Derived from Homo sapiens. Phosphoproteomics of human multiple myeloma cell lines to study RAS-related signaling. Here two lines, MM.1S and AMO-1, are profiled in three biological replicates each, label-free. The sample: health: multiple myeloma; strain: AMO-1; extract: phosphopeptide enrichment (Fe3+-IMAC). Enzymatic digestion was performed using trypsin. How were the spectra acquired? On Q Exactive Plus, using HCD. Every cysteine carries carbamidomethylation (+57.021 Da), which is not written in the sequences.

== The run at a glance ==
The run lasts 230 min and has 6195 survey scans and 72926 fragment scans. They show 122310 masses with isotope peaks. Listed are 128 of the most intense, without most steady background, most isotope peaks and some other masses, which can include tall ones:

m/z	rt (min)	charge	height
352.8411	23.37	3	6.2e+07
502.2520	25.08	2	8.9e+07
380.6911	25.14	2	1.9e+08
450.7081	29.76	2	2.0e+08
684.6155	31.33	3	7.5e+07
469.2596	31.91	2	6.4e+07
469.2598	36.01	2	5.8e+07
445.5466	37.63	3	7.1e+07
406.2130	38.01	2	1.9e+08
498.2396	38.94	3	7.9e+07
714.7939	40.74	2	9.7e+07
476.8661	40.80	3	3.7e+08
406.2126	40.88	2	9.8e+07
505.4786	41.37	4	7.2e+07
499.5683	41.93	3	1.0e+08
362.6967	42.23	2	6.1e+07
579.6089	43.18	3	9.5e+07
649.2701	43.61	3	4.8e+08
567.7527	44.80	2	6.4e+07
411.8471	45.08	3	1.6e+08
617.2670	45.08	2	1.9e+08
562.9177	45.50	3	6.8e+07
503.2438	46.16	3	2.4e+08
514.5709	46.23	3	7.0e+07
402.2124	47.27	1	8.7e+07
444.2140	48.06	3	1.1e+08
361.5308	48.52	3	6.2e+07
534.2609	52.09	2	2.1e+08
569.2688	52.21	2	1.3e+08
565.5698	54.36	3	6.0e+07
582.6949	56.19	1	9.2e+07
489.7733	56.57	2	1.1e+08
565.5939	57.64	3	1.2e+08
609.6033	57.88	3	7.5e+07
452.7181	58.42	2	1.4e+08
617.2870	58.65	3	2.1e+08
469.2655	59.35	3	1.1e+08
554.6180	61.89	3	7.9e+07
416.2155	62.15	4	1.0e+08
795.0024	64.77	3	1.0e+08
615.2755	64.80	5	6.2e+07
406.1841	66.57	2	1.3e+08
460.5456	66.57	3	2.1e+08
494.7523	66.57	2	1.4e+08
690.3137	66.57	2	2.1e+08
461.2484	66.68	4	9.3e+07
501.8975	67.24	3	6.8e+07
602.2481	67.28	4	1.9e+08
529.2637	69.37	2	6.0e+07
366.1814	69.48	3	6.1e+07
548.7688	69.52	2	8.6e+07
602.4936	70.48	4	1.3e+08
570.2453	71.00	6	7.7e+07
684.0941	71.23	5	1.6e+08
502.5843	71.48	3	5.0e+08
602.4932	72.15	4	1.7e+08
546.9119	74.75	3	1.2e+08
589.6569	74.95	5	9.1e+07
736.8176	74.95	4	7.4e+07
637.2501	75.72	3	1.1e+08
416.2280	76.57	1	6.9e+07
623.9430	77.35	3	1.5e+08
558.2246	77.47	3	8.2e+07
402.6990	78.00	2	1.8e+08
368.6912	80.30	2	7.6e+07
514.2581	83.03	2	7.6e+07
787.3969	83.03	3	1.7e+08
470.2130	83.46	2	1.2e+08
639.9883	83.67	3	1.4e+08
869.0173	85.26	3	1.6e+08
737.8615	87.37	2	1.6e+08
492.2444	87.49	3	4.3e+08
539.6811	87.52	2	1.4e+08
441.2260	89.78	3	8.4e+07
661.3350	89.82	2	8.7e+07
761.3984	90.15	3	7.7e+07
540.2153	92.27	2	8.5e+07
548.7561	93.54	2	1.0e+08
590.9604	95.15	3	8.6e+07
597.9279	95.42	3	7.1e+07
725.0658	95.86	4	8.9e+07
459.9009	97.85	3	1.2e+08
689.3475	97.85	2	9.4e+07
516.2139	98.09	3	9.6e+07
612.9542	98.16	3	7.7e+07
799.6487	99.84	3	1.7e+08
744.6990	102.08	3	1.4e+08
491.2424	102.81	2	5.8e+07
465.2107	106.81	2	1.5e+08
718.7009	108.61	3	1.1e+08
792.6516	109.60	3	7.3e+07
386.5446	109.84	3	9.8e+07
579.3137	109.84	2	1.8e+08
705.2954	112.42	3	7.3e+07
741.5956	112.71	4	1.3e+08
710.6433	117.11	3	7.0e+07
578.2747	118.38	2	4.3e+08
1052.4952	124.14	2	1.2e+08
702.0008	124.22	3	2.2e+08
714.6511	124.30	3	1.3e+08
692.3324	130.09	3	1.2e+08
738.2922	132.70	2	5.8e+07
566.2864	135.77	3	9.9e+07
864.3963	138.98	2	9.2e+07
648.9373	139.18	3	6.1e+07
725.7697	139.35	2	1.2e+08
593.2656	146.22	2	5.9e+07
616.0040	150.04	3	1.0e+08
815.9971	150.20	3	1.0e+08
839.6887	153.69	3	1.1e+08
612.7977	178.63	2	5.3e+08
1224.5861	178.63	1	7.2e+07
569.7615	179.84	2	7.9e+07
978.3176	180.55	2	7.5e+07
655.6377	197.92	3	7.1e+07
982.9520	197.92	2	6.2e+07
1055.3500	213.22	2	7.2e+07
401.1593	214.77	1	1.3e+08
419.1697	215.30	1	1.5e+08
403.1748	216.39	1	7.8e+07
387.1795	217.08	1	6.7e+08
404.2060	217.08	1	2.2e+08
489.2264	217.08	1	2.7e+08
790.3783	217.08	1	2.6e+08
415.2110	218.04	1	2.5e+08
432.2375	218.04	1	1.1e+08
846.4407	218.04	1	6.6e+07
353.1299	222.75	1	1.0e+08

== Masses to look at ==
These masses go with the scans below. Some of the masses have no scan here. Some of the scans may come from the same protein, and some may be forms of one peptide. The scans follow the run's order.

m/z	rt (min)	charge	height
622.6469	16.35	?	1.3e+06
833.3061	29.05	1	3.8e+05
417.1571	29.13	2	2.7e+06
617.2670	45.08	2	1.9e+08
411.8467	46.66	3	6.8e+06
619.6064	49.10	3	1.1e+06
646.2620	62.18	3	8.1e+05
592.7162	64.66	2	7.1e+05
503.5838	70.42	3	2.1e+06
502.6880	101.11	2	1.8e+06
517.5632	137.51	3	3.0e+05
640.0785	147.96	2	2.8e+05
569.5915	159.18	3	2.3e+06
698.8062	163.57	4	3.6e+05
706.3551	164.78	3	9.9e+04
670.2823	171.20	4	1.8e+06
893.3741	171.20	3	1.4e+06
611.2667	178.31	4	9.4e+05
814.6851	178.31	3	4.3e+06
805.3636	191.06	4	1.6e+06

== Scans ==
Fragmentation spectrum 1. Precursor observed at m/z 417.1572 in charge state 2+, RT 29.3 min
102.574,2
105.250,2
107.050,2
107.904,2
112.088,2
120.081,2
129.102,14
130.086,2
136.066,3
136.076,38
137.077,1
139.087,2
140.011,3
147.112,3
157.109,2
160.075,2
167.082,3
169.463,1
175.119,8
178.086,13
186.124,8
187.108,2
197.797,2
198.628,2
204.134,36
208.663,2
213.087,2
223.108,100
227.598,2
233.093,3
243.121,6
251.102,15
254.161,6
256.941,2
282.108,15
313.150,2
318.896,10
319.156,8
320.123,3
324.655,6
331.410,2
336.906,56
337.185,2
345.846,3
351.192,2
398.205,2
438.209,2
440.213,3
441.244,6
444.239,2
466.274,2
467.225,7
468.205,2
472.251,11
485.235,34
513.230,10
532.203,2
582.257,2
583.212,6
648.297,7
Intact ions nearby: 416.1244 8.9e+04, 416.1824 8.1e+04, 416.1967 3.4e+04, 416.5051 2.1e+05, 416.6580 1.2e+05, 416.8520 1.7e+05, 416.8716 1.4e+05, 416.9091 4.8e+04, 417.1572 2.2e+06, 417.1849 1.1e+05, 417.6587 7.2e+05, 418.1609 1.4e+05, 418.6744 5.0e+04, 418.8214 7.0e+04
Peak identities: 147.112 y1 | 204.134 y2 | 583.212 y5 | 251.102 b2 | 129.102 y1-H2O | 130.086 y1-NH3 | 186.124 y2-H2O | 187.108 y2-NH3 | 398.205 y4-H2O | 485.235 y5-H3PO4 | 243.121 y5-H3PO4^2 | 648.297 y6-H3PO4 | 324.655 y6-H3PO4^2 | 233.093 b2-H2O | 320.123 b3-H3PO4 | 532.203 b5-H3PO4 | 223.108 a2 | 213.087 internal PD | 136.076 imm. Y
Rank 1: SYS(ph)PDGK, probability 99%
From: Matrin-3 (MATR3, P43243)

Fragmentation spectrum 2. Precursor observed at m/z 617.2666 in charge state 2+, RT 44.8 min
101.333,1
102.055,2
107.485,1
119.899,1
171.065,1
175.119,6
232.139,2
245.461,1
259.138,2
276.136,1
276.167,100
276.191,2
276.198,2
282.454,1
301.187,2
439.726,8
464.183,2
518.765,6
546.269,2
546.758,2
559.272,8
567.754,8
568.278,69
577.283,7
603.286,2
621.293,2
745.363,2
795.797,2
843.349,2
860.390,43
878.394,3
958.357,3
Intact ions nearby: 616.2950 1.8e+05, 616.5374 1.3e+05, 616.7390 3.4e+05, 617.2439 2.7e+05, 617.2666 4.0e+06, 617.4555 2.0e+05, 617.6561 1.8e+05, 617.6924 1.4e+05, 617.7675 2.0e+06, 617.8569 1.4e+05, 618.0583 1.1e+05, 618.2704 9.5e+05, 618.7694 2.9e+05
Peak identities: 175.119 y1 | 276.167 y2 | 843.349 b7 | 958.357 b8 | 259.138 y2-NH3 | 621.293 y5-H3PO4 | 439.726 y7-H3PO4^2 | 745.363 b7-H3PO4 | 860.390 b8-H3PO4 | 568.278 prec-H3PO4^2 | 102.055 imm. E
Rank 1: AGETRFT(ph)DTR, probability 60%; AGET(ph)RFTDTR, probability 40%
The site of the modification is ambiguous.
From: Elongation factor 2 (EEF2, P13639)

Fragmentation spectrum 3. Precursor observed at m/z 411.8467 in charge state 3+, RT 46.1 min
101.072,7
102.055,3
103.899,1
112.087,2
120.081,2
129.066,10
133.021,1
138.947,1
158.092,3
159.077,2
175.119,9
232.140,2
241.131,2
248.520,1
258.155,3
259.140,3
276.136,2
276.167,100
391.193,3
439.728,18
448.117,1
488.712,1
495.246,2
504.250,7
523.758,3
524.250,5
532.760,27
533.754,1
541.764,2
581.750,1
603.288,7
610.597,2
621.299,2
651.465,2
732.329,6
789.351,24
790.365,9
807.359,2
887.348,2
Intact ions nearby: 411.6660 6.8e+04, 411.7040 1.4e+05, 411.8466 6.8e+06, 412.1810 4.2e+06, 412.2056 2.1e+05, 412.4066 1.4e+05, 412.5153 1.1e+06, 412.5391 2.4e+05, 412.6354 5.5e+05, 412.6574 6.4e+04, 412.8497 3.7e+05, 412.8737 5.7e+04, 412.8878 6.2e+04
Peak identities: 175.119 y1 | 276.167 y2 | 391.193 y3 | 488.712 y7^2 | 581.750 y9^2 | 129.066 b2 | 158.092 y1-NH3 | 258.155 y2-H2O | 259.140 y2-NH3 | 621.299 y5-H3PO4 | 439.728 y7-H3PO4^2 | 504.250 y8-H3PO4^2 | 532.760 y9-H3PO4^2 | 101.072 a2 | 102.055 imm. E | 112.087 imm. R-NH3 | 120.081 imm. F
Rank 1: AGETRFT(ph)DTR, probability 50%; AGET(ph)RFTDTR, probability 50%
The site of the modification is ambiguous.
From: Elongation factor 2 (EEF2, P13639)

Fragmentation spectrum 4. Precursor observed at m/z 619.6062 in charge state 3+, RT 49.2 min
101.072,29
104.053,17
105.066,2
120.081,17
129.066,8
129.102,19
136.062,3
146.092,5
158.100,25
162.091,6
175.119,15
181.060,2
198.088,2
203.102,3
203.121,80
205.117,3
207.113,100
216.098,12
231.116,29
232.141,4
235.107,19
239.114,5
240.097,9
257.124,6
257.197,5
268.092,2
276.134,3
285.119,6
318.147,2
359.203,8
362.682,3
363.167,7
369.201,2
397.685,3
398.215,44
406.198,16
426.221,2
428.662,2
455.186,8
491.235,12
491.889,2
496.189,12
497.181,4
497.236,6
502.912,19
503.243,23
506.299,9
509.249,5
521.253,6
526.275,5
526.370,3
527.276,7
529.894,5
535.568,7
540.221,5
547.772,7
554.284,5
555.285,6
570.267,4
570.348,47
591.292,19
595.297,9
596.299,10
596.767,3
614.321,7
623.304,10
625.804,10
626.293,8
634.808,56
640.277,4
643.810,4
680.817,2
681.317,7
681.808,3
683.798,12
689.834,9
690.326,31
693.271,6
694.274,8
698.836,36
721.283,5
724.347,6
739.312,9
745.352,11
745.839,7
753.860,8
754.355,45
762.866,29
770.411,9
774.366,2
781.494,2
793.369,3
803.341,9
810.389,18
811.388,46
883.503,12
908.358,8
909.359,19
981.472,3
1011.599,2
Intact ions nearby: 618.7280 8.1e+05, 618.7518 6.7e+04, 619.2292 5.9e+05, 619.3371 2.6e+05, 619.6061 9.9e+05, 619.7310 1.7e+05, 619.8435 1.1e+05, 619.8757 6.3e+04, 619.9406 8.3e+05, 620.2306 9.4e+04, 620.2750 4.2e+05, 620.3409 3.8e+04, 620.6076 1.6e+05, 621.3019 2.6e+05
Peak identities: 175.119 y1 | 232.141 y2 | 369.201 y3 | 426.221 y4 | 554.284 y5 | 721.283 y6 | 540.221 y9^2 | 596.767 y10^2 | 640.277 y11^2 | 683.798 y12^2 | 235.107 b2 | 363.167 b3 | 623.304 y6-H3PO4 | 981.472 y9-H3PO4 | 491.235 y9-H3PO4^2 | 547.772 y10-H3PO4^2 | 591.292 y11-H3PO4^2 | 634.808 y12-H3PO4^2 | 698.836 y13-H3PO4^2 | 739.312 y13-NH3^2 | 762.866 y14-H3PO4^2 | 803.341 y14-NH3^2 | 207.113 a2 | 101.072 imm. Q | 120.081 imm. F
Rank 1: SFQQSSLSRDS(ph)QGHGR, probability 95%
From: Matrin-3 (MATR3, P43243)

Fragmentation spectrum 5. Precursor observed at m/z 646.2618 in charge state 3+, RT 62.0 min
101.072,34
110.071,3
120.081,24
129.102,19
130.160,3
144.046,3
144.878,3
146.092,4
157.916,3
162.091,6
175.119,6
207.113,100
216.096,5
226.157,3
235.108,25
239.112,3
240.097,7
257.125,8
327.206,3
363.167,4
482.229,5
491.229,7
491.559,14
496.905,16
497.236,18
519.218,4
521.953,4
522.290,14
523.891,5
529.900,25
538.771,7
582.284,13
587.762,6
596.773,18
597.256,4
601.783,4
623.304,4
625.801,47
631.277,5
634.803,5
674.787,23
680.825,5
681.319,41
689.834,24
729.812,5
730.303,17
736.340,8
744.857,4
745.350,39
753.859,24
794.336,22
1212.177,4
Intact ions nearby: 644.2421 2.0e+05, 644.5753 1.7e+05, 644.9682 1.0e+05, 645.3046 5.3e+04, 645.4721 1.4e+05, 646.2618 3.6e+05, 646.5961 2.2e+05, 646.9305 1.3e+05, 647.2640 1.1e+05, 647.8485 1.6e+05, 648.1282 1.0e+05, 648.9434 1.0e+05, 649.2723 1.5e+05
Relative to scan 4, the neutral mass is about 79.97 Da heavier. The peaks in common include that scan's b2, b3 and y1.
Peak identities: 175.119 y1 | 235.108 b2 | 363.167 b3 | 491.229 b4 | 623.304 y6-H3PO4 | 587.762 y10-H3PO4^2 | 631.277 y11-H3PO4^2 | 674.787 y12-H3PO4^2 | 207.113 a2 | 101.072 imm. Q | 110.071 imm. H | 120.081 imm. F
Rank 1: SFQQSSLS(ph)RDS(ph)QGHGR, probability 60%; SFQQSS(ph)LSRDS(ph)QGHGR, probability 25%
The site of the modification is ambiguous.
From: Matrin-3 (MATR3, P43243)

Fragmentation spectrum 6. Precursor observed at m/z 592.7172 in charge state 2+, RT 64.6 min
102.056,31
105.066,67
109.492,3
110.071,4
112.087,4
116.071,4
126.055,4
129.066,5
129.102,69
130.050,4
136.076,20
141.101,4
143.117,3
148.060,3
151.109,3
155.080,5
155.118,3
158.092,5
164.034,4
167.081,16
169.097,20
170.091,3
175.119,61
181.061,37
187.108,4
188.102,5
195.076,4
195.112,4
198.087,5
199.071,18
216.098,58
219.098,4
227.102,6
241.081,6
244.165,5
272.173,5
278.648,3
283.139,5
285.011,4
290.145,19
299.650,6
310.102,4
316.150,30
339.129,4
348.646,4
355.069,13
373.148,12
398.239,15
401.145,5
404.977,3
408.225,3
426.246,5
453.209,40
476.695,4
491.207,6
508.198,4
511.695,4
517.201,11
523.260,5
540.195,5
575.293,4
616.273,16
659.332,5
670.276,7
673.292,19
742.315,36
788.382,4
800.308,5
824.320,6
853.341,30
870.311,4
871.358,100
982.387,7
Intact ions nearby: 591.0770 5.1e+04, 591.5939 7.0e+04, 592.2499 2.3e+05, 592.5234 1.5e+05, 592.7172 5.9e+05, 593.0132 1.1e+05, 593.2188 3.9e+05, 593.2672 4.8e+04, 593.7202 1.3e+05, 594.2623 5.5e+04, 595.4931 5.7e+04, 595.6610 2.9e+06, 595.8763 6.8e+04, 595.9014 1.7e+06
Peak identities: 175.119 y1 | 290.145 y2 | 453.209 y3 | 616.273 y4 | 673.292 y5 | 216.098 b2 | 158.092 y1-NH3 | 742.315 y6-H3PO4 | 871.358 y7-H3PO4 | 540.195 y8-H2O^2 | 198.087 b2-H2O | 199.071 b2-NH3 | 188.102 a2 | 102.056 imm. E | 112.087 imm. R-NH3 | 136.076 imm. Y
Rank 1: SQES(ph)GYYDR, probability 99%
From: Matrin-3 (MATR3, P43243)

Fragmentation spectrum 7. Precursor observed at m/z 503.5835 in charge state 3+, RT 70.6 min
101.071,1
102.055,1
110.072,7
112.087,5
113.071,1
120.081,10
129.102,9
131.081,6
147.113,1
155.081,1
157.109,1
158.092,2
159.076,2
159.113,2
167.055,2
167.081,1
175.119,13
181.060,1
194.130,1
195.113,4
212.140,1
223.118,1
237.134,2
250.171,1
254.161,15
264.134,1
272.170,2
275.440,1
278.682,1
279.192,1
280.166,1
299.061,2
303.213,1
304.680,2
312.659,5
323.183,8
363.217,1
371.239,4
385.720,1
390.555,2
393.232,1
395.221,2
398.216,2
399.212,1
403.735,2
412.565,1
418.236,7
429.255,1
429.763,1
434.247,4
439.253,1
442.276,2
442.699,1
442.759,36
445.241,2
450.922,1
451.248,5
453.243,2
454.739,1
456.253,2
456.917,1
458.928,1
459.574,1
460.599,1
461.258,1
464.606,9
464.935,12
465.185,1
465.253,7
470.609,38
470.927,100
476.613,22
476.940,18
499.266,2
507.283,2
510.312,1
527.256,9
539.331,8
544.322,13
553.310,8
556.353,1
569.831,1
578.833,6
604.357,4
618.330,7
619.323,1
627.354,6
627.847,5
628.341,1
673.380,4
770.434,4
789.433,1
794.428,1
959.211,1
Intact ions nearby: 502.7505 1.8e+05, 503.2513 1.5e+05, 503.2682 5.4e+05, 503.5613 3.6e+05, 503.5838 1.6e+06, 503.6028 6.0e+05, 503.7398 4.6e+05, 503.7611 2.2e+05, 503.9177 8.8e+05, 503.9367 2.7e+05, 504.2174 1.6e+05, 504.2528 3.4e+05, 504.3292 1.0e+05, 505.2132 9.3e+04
Peak identities: 175.119 y1 | 272.170 y2 | 371.239 y3 | 442.759 y7^2 | 507.283 y8^2 | 390.555 y9^3 | 159.076 b2 | 157.109 y1-H2O | 158.092 y1-NH3 | 254.161 y2-H2O | 510.312 y4-NH3 | 673.380 y5-NH3 | 770.434 y6-NH3 | 385.720 y6-NH3^2 | 434.247 y7-NH3^2 | 398.216 b4-H3PO4 | 527.256 b5-H3PO4 | 264.134 b5-H3PO4^2 | 312.659 b6-H3PO4^2 | 131.081 a2 | 470.927 prec-H3PO4^3 | 102.055 imm. E | 112.087 imm. R-NH3
Rank 1: SAT(ph)REPPYRVPR, probability 70%; S(ph)ATREPPYRVPR, probability 25%
The site of the modification is ambiguous.
From: Matrin-3 (MATR3, P43243)

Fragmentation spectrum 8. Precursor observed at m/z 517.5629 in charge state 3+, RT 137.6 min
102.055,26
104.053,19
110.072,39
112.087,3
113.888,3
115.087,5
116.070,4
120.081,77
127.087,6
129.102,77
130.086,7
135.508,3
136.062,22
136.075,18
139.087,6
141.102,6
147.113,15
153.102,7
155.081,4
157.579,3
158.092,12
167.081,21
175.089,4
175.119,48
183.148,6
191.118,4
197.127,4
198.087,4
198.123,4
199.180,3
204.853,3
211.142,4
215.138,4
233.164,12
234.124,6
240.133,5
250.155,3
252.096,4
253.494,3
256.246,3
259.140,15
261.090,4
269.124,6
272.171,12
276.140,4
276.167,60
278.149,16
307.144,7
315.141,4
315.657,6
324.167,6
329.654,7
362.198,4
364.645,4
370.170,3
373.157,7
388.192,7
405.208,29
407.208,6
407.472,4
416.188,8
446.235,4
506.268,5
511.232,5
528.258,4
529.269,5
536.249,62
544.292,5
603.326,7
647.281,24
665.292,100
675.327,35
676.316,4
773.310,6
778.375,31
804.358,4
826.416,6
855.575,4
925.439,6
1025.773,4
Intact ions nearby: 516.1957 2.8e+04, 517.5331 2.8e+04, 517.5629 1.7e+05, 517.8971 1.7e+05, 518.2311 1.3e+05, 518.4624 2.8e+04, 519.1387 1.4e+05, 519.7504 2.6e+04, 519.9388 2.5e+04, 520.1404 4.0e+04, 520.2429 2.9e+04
Peak identities: 175.119 y1 | 276.167 y2 | 405.208 y3 | 536.249 y4 | 665.292 y5 | 778.375 y6 | 925.439 y7 | 773.310 b6 | 158.092 y1-NH3 | 259.140 y2-NH3 | 647.281 y5-H2O | 528.258 b5-H3PO4 | 675.327 b6-H3PO4 | 261.090 internal EM | 102.055 imm. E | 104.053 imm. M | 112.087 imm. R-NH3 | 120.081 imm. F
Rank 1: MKS(ph)QAFIEMETR, probability 99%
From: Matrin-3 (MATR3, P43243)

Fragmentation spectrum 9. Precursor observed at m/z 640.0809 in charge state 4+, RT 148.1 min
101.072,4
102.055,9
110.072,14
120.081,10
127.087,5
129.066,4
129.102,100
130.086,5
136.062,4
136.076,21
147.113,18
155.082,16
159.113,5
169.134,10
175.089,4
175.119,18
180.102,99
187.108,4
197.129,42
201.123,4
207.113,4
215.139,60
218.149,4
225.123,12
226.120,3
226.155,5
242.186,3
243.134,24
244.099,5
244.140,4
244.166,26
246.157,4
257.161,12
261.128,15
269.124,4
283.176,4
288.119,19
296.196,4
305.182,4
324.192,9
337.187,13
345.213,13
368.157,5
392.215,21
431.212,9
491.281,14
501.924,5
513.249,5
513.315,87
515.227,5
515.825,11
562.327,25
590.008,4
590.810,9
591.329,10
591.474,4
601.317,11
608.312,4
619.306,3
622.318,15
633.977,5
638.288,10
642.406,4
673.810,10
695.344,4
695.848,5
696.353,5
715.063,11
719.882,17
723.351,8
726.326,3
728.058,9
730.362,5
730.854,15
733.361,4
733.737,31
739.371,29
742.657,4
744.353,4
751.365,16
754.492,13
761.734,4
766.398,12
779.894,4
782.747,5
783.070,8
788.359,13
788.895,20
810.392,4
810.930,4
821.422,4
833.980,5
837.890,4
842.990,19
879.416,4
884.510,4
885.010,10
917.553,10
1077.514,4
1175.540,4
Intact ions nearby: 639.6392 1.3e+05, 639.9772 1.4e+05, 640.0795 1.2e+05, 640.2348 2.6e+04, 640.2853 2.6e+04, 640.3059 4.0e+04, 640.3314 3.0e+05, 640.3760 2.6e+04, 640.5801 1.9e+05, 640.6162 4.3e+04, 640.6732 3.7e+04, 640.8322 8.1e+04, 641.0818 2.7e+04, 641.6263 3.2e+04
Peak identities: 175.119 y1 | 513.315 y4 | 257.161 y4^2 | 754.492 y6 | 917.553 y7 | 515.825 y8^2 | 842.990 y14^2 | 562.327 y14^3 | 766.398 y19^3 | 261.128 b2 | 833.980 y14-H2O^2 | 884.510 y15-H3PO4^2 | 197.129 b2-CH4SO | 269.124 internal GPN | 283.176 internal PGK | 101.072 imm. Q | 102.055 imm. E | 136.076 imm. Y
Rank 1: IM(ox)GPNYT(ph)PGKKEDLYLKPIQR, probability 85%; IM(ox)GPNY(ph)TPGKKEDLYLKPIQR, probability 5%
The site of the modification is ambiguous.
From: Elongation factor 2 (EEF2, P13639)

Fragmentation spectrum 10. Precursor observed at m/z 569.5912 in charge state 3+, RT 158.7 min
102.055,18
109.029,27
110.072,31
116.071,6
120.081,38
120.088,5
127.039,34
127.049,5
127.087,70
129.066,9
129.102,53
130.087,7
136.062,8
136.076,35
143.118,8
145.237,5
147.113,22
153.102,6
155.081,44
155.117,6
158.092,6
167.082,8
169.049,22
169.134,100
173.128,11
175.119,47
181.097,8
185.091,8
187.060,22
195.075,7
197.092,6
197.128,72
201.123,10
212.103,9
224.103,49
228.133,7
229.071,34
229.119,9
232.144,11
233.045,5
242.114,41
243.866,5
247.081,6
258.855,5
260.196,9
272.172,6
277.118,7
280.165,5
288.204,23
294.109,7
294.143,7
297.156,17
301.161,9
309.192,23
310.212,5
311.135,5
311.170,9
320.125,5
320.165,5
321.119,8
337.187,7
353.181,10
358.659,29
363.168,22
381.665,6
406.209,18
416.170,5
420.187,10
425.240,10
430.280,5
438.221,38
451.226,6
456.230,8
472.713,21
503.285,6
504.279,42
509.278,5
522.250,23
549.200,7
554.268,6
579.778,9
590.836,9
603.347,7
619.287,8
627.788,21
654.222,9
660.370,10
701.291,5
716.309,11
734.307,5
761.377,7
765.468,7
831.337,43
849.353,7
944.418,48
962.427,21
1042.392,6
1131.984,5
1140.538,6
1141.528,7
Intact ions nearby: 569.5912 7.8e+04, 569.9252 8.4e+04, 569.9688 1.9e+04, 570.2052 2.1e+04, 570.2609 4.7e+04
Peak identities: 175.119 y1 | 1042.392 y8 | 155.081 b2 | 242.114 b3 | 158.092 y1-NH3 | 301.161 y3-H3PO4 | 438.221 y4-H3PO4 | 716.309 y6-H3PO4 | 358.659 y6-H3PO4^2 | 831.337 y7-H3PO4 | 416.170 y7-H3PO4^2 | 944.418 y8-H3PO4 | 472.713 y8-H3PO4^2 | 522.250 y9-H3PO4^2 | 1140.538 y10-H3PO4 | 627.788 y11-H3PO4^2 | 224.103 b3-H2O | 337.187 b4-H2O | 451.226 b5-H2O | 127.087 a2 | 310.212 internal PVL | 311.170 internal NPV | 425.240 internal PVLD | 110.072 imm. H | 136.076 imm. Y
Rank 1: GPSLNPVLDYDHGS(ph)R, probability 99%
From: Matrin-3 (MATR3, P43243)

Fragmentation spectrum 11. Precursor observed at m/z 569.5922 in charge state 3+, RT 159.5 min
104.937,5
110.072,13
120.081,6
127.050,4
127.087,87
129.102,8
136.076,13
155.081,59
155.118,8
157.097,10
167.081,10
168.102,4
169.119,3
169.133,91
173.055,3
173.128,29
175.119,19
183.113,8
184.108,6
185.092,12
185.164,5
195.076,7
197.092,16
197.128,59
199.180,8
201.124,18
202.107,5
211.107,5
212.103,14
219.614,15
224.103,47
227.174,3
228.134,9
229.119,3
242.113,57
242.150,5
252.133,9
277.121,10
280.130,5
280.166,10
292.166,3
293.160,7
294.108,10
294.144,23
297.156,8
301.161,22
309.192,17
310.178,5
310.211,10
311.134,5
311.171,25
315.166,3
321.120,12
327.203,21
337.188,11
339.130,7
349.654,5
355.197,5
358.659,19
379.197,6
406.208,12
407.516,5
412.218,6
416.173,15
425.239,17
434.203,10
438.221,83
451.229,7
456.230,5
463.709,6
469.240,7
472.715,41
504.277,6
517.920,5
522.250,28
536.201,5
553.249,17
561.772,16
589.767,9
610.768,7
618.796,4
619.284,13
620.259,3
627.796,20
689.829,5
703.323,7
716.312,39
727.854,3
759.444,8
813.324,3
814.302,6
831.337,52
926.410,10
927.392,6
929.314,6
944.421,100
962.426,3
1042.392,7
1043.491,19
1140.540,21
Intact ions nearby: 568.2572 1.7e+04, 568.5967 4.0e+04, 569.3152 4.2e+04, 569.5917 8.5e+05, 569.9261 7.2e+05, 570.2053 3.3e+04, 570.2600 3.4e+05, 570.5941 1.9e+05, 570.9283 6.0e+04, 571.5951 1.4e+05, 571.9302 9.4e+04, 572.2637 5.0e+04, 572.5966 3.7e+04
Same precursor as scan 10. The peaks in common include scan 10's b2, b3, y1 and y8.
Peak identities: 175.119 y1 | 536.201 y4 | 929.314 y7 | 1042.392 y8 | 155.081 b2 | 242.113 b3 | 355.197 b4 | 469.240 b5 | 301.161 y3-H3PO4 | 438.221 y4-H3PO4 | 219.614 y4-H3PO4^2 | 553.249 y5-H3PO4 | 716.312 y6-H3PO4 | 358.659 y6-H3PO4^2 | 831.337 y7-H3PO4 | 416.173 y7-H3PO4^2 | 944.421 y8-H3PO4 | 472.715 y8-H3PO4^2 | 1043.491 y9-H3PO4 | 522.250 y9-H3PO4^2 | 1140.540 y10-H3PO4 | 627.796 y11-H3PO4^2 | 727.854 y13-H3PO4^2 | 224.103 b3-H2O | 337.188 b4-H2O | 451.229 b5-H2O | 127.087 a2 | 327.203 a4 | 157.097 internal PS-CO | 167.081 internal PS-H2O | 169.133 internal PV-CO | 173.128 internal SL-CO | 183.113 internal SL-H2O | 184.108 internal NP-CO | 185.092 internal PS | 197.128 internal PV | 201.124 internal SL | 212.103 internal NP | 228.134 internal LN | 229.119 internal LD | 297.156 internal SLN-H2O | 310.211 internal PVL | 311.171 internal NPV | 315.166 internal SLN | 412.218 internal PSLN | 425.239 internal PVLD | 110.072 imm. H | 136.076 imm. Y
Rank 1: GPSLNPVLDYDHGS(ph)R, probability 99%
From: Matrin-3 (MATR3, P43243)

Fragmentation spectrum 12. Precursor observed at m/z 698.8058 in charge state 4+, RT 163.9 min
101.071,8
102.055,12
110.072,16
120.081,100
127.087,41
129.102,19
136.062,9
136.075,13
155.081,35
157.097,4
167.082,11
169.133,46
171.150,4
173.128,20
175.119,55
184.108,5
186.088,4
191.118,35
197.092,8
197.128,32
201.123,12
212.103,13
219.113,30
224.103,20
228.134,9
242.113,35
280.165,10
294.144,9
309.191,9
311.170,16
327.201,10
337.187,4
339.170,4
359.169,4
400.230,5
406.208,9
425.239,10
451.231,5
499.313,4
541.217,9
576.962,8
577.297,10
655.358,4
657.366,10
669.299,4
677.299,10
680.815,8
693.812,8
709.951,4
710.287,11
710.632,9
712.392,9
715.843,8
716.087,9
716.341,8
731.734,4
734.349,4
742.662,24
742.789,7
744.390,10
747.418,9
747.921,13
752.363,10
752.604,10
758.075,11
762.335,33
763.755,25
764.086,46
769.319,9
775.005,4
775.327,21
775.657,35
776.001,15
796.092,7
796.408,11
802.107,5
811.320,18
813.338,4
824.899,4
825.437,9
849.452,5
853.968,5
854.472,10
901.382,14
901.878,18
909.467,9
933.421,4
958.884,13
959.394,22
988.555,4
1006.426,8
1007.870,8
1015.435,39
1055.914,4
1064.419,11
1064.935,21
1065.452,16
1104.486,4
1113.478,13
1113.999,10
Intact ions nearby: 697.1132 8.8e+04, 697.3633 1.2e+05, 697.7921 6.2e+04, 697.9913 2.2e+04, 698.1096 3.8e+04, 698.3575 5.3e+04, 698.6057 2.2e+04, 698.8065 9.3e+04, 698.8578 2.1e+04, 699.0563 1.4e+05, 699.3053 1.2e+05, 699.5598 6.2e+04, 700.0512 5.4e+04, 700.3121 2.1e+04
Peak identities: 175.119 y1 | 742.789 y12^2 | 811.320 y13^2 | 541.217 y13^3 | 1007.870 y16^2 | 1064.419 y17^2 | 709.951 y17^3 | 775.327 y19^3 | 813.338 y20^3 | 155.081 b2 | 242.113 b3 | 693.812 y12-H3PO4^2 | 762.335 y13-H3PO4^2 | 901.382 y15-H3PO4^2 | 958.884 y16-H3PO4^2 | 1015.435 y17-H3PO4^2 | 1055.914 y17-NH3^2 | 224.103 b3-H2O | 337.187 b4-H2O | 451.231 b5-H2O | 127.087 a2 | 311.170 internal NPV | 425.239 internal PVLD | 101.071 imm. Q | 102.055 imm. E | 110.072 imm. H | 136.075 imm. Y | 775.657 y19^3 isotope | 901.878 y15-H3PO4^2 isotope | 959.394 y16-H3PO4^2 isotope
Rank 1: GPSLNPVLDYDHGSRSQES(ph)GYYDR, probability 50%; GPSLNPVLDYDHGSRS(ph)QESGYYDR, probability 25%; GPSLNPVLDYDHGS(ph)RSQESGYYDR, probability 15%
The site of the modification is ambiguous.
From: Matrin-3 (MATR3, P43243)

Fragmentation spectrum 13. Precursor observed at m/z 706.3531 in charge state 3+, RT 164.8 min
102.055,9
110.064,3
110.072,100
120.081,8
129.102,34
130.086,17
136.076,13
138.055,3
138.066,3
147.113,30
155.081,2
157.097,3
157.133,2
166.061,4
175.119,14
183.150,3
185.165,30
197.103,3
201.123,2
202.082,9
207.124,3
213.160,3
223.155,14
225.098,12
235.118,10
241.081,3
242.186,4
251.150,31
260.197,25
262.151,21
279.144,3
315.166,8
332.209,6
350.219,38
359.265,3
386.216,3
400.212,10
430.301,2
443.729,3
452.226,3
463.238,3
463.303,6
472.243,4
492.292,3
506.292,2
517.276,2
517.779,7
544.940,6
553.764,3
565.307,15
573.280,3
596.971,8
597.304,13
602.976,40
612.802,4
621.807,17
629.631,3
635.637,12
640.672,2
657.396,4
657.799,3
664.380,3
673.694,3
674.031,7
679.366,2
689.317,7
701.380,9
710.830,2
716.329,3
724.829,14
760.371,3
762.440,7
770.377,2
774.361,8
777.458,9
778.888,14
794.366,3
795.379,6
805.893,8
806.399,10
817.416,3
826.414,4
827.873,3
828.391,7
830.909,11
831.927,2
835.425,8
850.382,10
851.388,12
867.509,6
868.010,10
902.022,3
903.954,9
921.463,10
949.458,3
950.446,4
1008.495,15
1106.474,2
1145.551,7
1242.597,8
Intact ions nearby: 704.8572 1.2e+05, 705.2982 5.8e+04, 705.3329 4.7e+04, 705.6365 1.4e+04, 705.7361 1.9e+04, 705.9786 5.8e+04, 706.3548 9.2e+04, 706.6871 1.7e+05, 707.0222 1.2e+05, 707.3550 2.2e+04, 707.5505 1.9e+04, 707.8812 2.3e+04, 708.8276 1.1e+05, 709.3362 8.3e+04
Peak identities: 147.113 y1 | 260.197 y2 | 359.265 y3 | 430.301 y4 | 597.304 y5 | 1106.474 y10 | 827.873 y15^2 | 635.637 y17^3 | 213.160 b2 | 350.219 b3 | 463.303 b4 | 664.380 b6 | 777.458 b7 | 506.292 b9^2 | 129.102 y1-H2O | 130.086 y1-NH3 | 242.186 y2-H2O | 701.380 y7-H3PO4 | 921.463 y9-H3PO4 | 1008.495 y10-H3PO4 | 1145.551 y11-H3PO4 | 573.280 y11-H3PO4^2 | 621.807 y12-H3PO4^2 | 778.888 y15-H3PO4^2 | 835.425 y16-H3PO4^2 | 903.954 y17-H3PO4^2 | 332.209 b3-H2O | 830.909 b16-H3PO4^2 | 185.165 a2 | 673.694 prec-H3PO4^3 | 197.103 internal HS-CO | 201.123 internal LS | 202.082 internal SN | 207.124 internal PH-CO | 223.155 internal IH-CO | 225.098 internal HS | 235.118 internal PH | 251.150 internal IH | 315.166 internal LSN | 452.226 internal HLSN | 110.072 imm. H | 136.076 imm. Y | 674.031 prec-H3PO4^3 isotope
Rank 1: VIHLSNLPHSGYSDS(ph)AVLK, probability 70%; VIHLSNLPHSGYS(ph)DSAVLK, probability 30%
The site of the modification is ambiguous.
From: Matrin-3 (MATR3, P43243)

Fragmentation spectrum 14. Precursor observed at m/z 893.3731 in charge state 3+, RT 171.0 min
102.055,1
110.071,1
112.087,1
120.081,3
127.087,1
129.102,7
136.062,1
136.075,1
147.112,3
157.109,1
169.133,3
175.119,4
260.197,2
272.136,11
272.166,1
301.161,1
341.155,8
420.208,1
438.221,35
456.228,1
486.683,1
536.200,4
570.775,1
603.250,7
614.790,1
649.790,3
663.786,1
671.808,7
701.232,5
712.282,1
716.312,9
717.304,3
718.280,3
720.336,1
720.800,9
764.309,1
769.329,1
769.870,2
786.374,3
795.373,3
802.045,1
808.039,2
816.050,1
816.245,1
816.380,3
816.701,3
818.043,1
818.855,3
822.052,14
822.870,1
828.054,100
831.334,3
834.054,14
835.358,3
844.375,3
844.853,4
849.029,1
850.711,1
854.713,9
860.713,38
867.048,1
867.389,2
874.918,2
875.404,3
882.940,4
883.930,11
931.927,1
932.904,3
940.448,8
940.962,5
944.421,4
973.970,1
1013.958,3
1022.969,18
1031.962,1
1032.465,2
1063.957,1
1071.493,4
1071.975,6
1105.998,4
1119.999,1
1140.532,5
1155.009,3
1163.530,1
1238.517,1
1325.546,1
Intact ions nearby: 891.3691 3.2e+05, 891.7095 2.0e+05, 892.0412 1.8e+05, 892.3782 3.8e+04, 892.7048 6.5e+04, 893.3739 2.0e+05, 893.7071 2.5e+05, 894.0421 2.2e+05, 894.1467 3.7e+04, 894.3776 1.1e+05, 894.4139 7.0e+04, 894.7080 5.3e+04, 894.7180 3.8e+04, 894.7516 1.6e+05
Peak identities: 175.119 y1 | 536.200 y4 | 1238.517 y10 | 931.927 y16^2 | 272.136 b2 | 701.232 b5 | 816.245 b6 | 486.683 b7^2 | 663.786 b11^2 | 720.800 b12^2 | 769.329 b13^2 | 818.855 b14^2 | 875.404 b15^2 | 932.904 b16^2 | 1071.975 b18^2 | 157.109 y1-H2O | 301.161 y3-H3PO4 | 438.221 y4-H3PO4 | 716.312 y6-H3PO4 | 831.334 y7-H3PO4 | 944.421 y8-H3PO4 | 1140.532 y10-H3PO4 | 570.775 y10-H3PO4^2 | 816.380 y14-H2O^2 | 882.940 y16-H3PO4^2 | 940.448 y17-H3PO4^2 | 1071.493 y19-H3PO4^2 | 1155.009 y20-H3PO4^2 | 341.155 b3-H3PO4 | 603.250 b5-H3PO4 | 718.280 b6-H3PO4 | 614.790 b11-H3PO4^2 | 671.808 b12-H3PO4^2 | 712.282 b12-NH3^2 | 720.336 b13-H3PO4^2 | 769.870 b14-H3PO4^2 | 883.930 b16-H3PO4^2 | 1022.969 b18-H3PO4^2 | 1119.999 b20-H3PO4^2 | 860.713 prec-H3PO4^3 | 110.071 imm. H | 112.087 imm. R-NH3 | 120.081 imm. F | 136.075 imm. Y
Rank 1: RDS(ph)FDDRGPSLNPVLDYDHGS(ph)R, probability 99%
From: Matrin-3 (MATR3, P43243)

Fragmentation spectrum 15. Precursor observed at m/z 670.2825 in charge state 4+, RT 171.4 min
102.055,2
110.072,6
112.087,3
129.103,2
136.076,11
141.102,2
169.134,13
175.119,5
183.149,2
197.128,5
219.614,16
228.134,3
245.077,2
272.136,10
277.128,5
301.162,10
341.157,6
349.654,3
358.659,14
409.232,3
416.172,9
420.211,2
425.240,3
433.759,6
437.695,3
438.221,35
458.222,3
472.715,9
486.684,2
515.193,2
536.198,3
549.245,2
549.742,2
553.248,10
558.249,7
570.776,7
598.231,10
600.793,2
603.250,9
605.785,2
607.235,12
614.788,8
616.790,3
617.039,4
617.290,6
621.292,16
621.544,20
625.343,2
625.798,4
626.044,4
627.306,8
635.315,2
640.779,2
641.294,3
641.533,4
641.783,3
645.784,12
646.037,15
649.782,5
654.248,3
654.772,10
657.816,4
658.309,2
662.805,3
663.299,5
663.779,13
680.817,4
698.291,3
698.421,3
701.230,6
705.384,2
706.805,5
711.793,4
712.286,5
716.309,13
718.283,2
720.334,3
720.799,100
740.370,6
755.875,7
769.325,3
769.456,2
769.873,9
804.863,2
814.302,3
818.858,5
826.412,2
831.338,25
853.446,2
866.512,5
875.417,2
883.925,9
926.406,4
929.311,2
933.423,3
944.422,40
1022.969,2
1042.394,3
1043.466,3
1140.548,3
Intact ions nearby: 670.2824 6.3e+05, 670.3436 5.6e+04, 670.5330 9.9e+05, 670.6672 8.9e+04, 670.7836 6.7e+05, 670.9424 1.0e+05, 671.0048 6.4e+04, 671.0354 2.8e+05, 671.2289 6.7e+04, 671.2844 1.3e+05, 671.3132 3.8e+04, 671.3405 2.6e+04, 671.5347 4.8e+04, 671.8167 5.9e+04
The same neutral mass as scan 14, in a different charge state and at about the same time. Shared peaks include that scan's b5, b7^2, b11^2, b12^2, b13^2, b14^2, y1 and y4.
Peak identities: 175.119 y1 | 536.198 y4 | 929.311 y7 | 1042.394 y8 | 272.136 b2 | 701.230 b5 | 486.684 b7^2 | 515.193 b8^2 | 607.235 b10^2 | 663.779 b11^2 | 720.799 b12^2 | 769.325 b13^2 | 818.858 b14^2 | 301.162 y3-H3PO4 | 438.221 y4-H3PO4 | 219.614 y4-H3PO4^2 | 553.248 y5-H3PO4 | 277.128 y5-H3PO4^2 | 716.309 y6-H3PO4 | 358.659 y6-H3PO4^2 | 831.338 y7-H3PO4 | 416.172 y7-H3PO4^2 | 944.422 y8-H3PO4 | 472.715 y8-H3PO4^2 | 1140.548 y10-H3PO4 | 570.776 y10-H3PO4^2 | 341.157 b3-H3PO4 | 603.250 b5-H3PO4 | 718.283 b6-H3PO4 | 437.695 b7-H3PO4^2 | 558.249 b10-H3PO4^2 | 598.231 b10-H2O^2 | 614.788 b11-H3PO4^2 | 654.772 b11-H2O^2 | 711.793 b12-H2O^2 | 712.286 b12-NH3^2 | 720.334 b13-H3PO4^2 | 769.873 b14-H3PO4^2 | 826.412 b15-H3PO4^2 | 883.925 b16-H3PO4^2 | 1022.969 b18-H3PO4^2 | 645.784 prec-H3PO4^4 | 169.134 internal PV-CO | 197.128 internal PV | 228.134 internal LN | 425.240 internal PVLD | 110.072 imm. H | 112.087 imm. R-NH3 | 136.076 imm. Y | 646.037 prec-H3PO4^4 isotope
Rank 1: RDS(ph)FDDRGPSLNPVLDYDHGS(ph)R, probability 99%
From: Matrin-3 (MATR3, P43243)

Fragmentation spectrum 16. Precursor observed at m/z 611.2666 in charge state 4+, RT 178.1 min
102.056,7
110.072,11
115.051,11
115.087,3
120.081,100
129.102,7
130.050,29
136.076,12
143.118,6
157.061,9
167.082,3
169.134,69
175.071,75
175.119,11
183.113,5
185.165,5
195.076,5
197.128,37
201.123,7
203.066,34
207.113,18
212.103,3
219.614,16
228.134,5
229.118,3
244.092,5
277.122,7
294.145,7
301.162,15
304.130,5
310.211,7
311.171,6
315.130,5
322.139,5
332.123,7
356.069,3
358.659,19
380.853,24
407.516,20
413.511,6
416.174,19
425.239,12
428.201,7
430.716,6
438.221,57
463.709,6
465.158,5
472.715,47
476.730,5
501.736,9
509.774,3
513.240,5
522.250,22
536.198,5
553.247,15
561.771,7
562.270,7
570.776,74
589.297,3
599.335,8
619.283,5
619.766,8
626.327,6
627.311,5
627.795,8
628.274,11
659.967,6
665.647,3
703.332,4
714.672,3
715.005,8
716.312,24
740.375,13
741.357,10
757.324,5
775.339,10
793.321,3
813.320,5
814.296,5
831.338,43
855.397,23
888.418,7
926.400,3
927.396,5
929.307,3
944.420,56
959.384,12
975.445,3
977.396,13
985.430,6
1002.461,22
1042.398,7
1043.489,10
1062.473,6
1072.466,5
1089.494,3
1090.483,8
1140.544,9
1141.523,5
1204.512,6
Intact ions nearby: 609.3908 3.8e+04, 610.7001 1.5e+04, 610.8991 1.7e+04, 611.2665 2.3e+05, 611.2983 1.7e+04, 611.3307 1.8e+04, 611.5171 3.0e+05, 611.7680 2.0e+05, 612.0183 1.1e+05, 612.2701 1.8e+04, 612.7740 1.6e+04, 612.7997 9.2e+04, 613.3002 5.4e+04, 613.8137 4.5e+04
Relative to scan 15, this peptide measures about 236.06 Da lighter. The peaks in common include scan 15's y1, y4, y7 and y8. Shifted by that mass: scan 15's b5 to 465.158 (b4 here).
Peak identities: 175.119 y1 | 536.198 y4 | 814.296 y6 | 929.307 y7 | 1042.398 y8 | 619.766 y10^2 | 413.511 y10^3 | 659.967 y17^3 | 203.066 b2 | 465.158 b4 | 793.321 b7 | 977.396 b9 | 1090.483 b10 | 1204.512 b11 | 301.162 y3-H3PO4 | 438.221 y4-H3PO4 | 219.614 y4-H3PO4^2 | 553.247 y5-H3PO4 | 716.312 y6-H3PO4 | 358.659 y6-H3PO4^2 | 831.338 y7-H3PO4 | 416.174 y7-H3PO4^2 | 944.420 y8-H3PO4 | 472.715 y8-H3PO4^2 | 1043.489 y9-H3PO4 | 522.250 y9-H3PO4^2 | 1140.544 y10-H3PO4 | 570.776 y10-H3PO4^2 | 627.795 y11-H3PO4^2 | 332.123 b3-H2O | 959.384 b9-H2O | 1072.466 b10-H2O | 175.071 a2 | 322.139 a3 | 169.134 internal PV-CO | 183.113 internal SL-H2O | 197.128 internal PV | 201.123 internal SL | 212.103 internal NP | 228.134 internal LN | 229.118 internal LD | 310.211 internal PVL | 311.171 internal NPV | 425.239 internal PVLD | 703.332 internal PVLDYD | 110.072 imm. H | 120.081 imm. F | 136.076 imm. Y
Rank 1: DSFDDRGPSLNPVLDYDHGS(ph)R, probability 99%
From: Matrin-3 (MATR3, P43243)

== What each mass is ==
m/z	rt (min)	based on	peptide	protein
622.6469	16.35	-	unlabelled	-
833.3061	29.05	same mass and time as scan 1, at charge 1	SYS(ph)PDGK	MATR3
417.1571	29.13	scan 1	SYS(ph)PDGK	MATR3
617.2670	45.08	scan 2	AGETRFT(ph)DTR (site uncertain)	EEF2
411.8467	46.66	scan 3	AGETRFT(ph)DTR (site uncertain)	EEF2
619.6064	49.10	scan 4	SFQQSSLSRDS(ph)QGHGR	MATR3
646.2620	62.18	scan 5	SFQQSSLS(ph)RDS(ph)QGHGR (site uncertain)	MATR3
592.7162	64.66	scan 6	SQES(ph)GYYDR	MATR3
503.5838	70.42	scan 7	SAT(ph)REPPYRVPR (site uncertain)	MATR3
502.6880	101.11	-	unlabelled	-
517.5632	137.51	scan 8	MKS(ph)QAFIEMETR	MATR3
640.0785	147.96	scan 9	IM(ox)GPNYT(ph)PGKKEDLYLKPIQR (site uncertain)	EEF2
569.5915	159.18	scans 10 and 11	GPSLNPVLDYDHGS(ph)R	MATR3
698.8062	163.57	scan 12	GPSLNPVLDYDHGSRSQES(ph)GYYDR (site uncertain)	MATR3
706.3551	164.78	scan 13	VIHLSNLPHSGYSDS(ph)AVLK (site uncertain)	MATR3
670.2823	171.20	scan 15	RDS(ph)FDDRGPSLNPVLDYDHGS(ph)R	MATR3
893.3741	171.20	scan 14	RDS(ph)FDDRGPSLNPVLDYDHGS(ph)R	MATR3
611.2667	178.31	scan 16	DSFDDRGPSLNPVLDYDHGS(ph)R	MATR3
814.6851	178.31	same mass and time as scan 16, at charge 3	DSFDDRGPSLNPVLDYDHGS(ph)R	MATR3
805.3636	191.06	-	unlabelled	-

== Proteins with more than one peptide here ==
- Scans 1, 4, 5, 6, 7, 8, 10, 11, 12, 13, 14, 15 and 16: 10 peptides of Matrin-3 (MATR3, P43243). These scans cover residues 4-19, 164-175, 186-216, 497-515, 531-542 and 596-602 of its 847 residues.
- Scans 2, 3 and 9: 2 peptides of Elongation factor 2 (EEF2, P13639). These scans cover residues 51-60 and 429-449 of its 858 residues.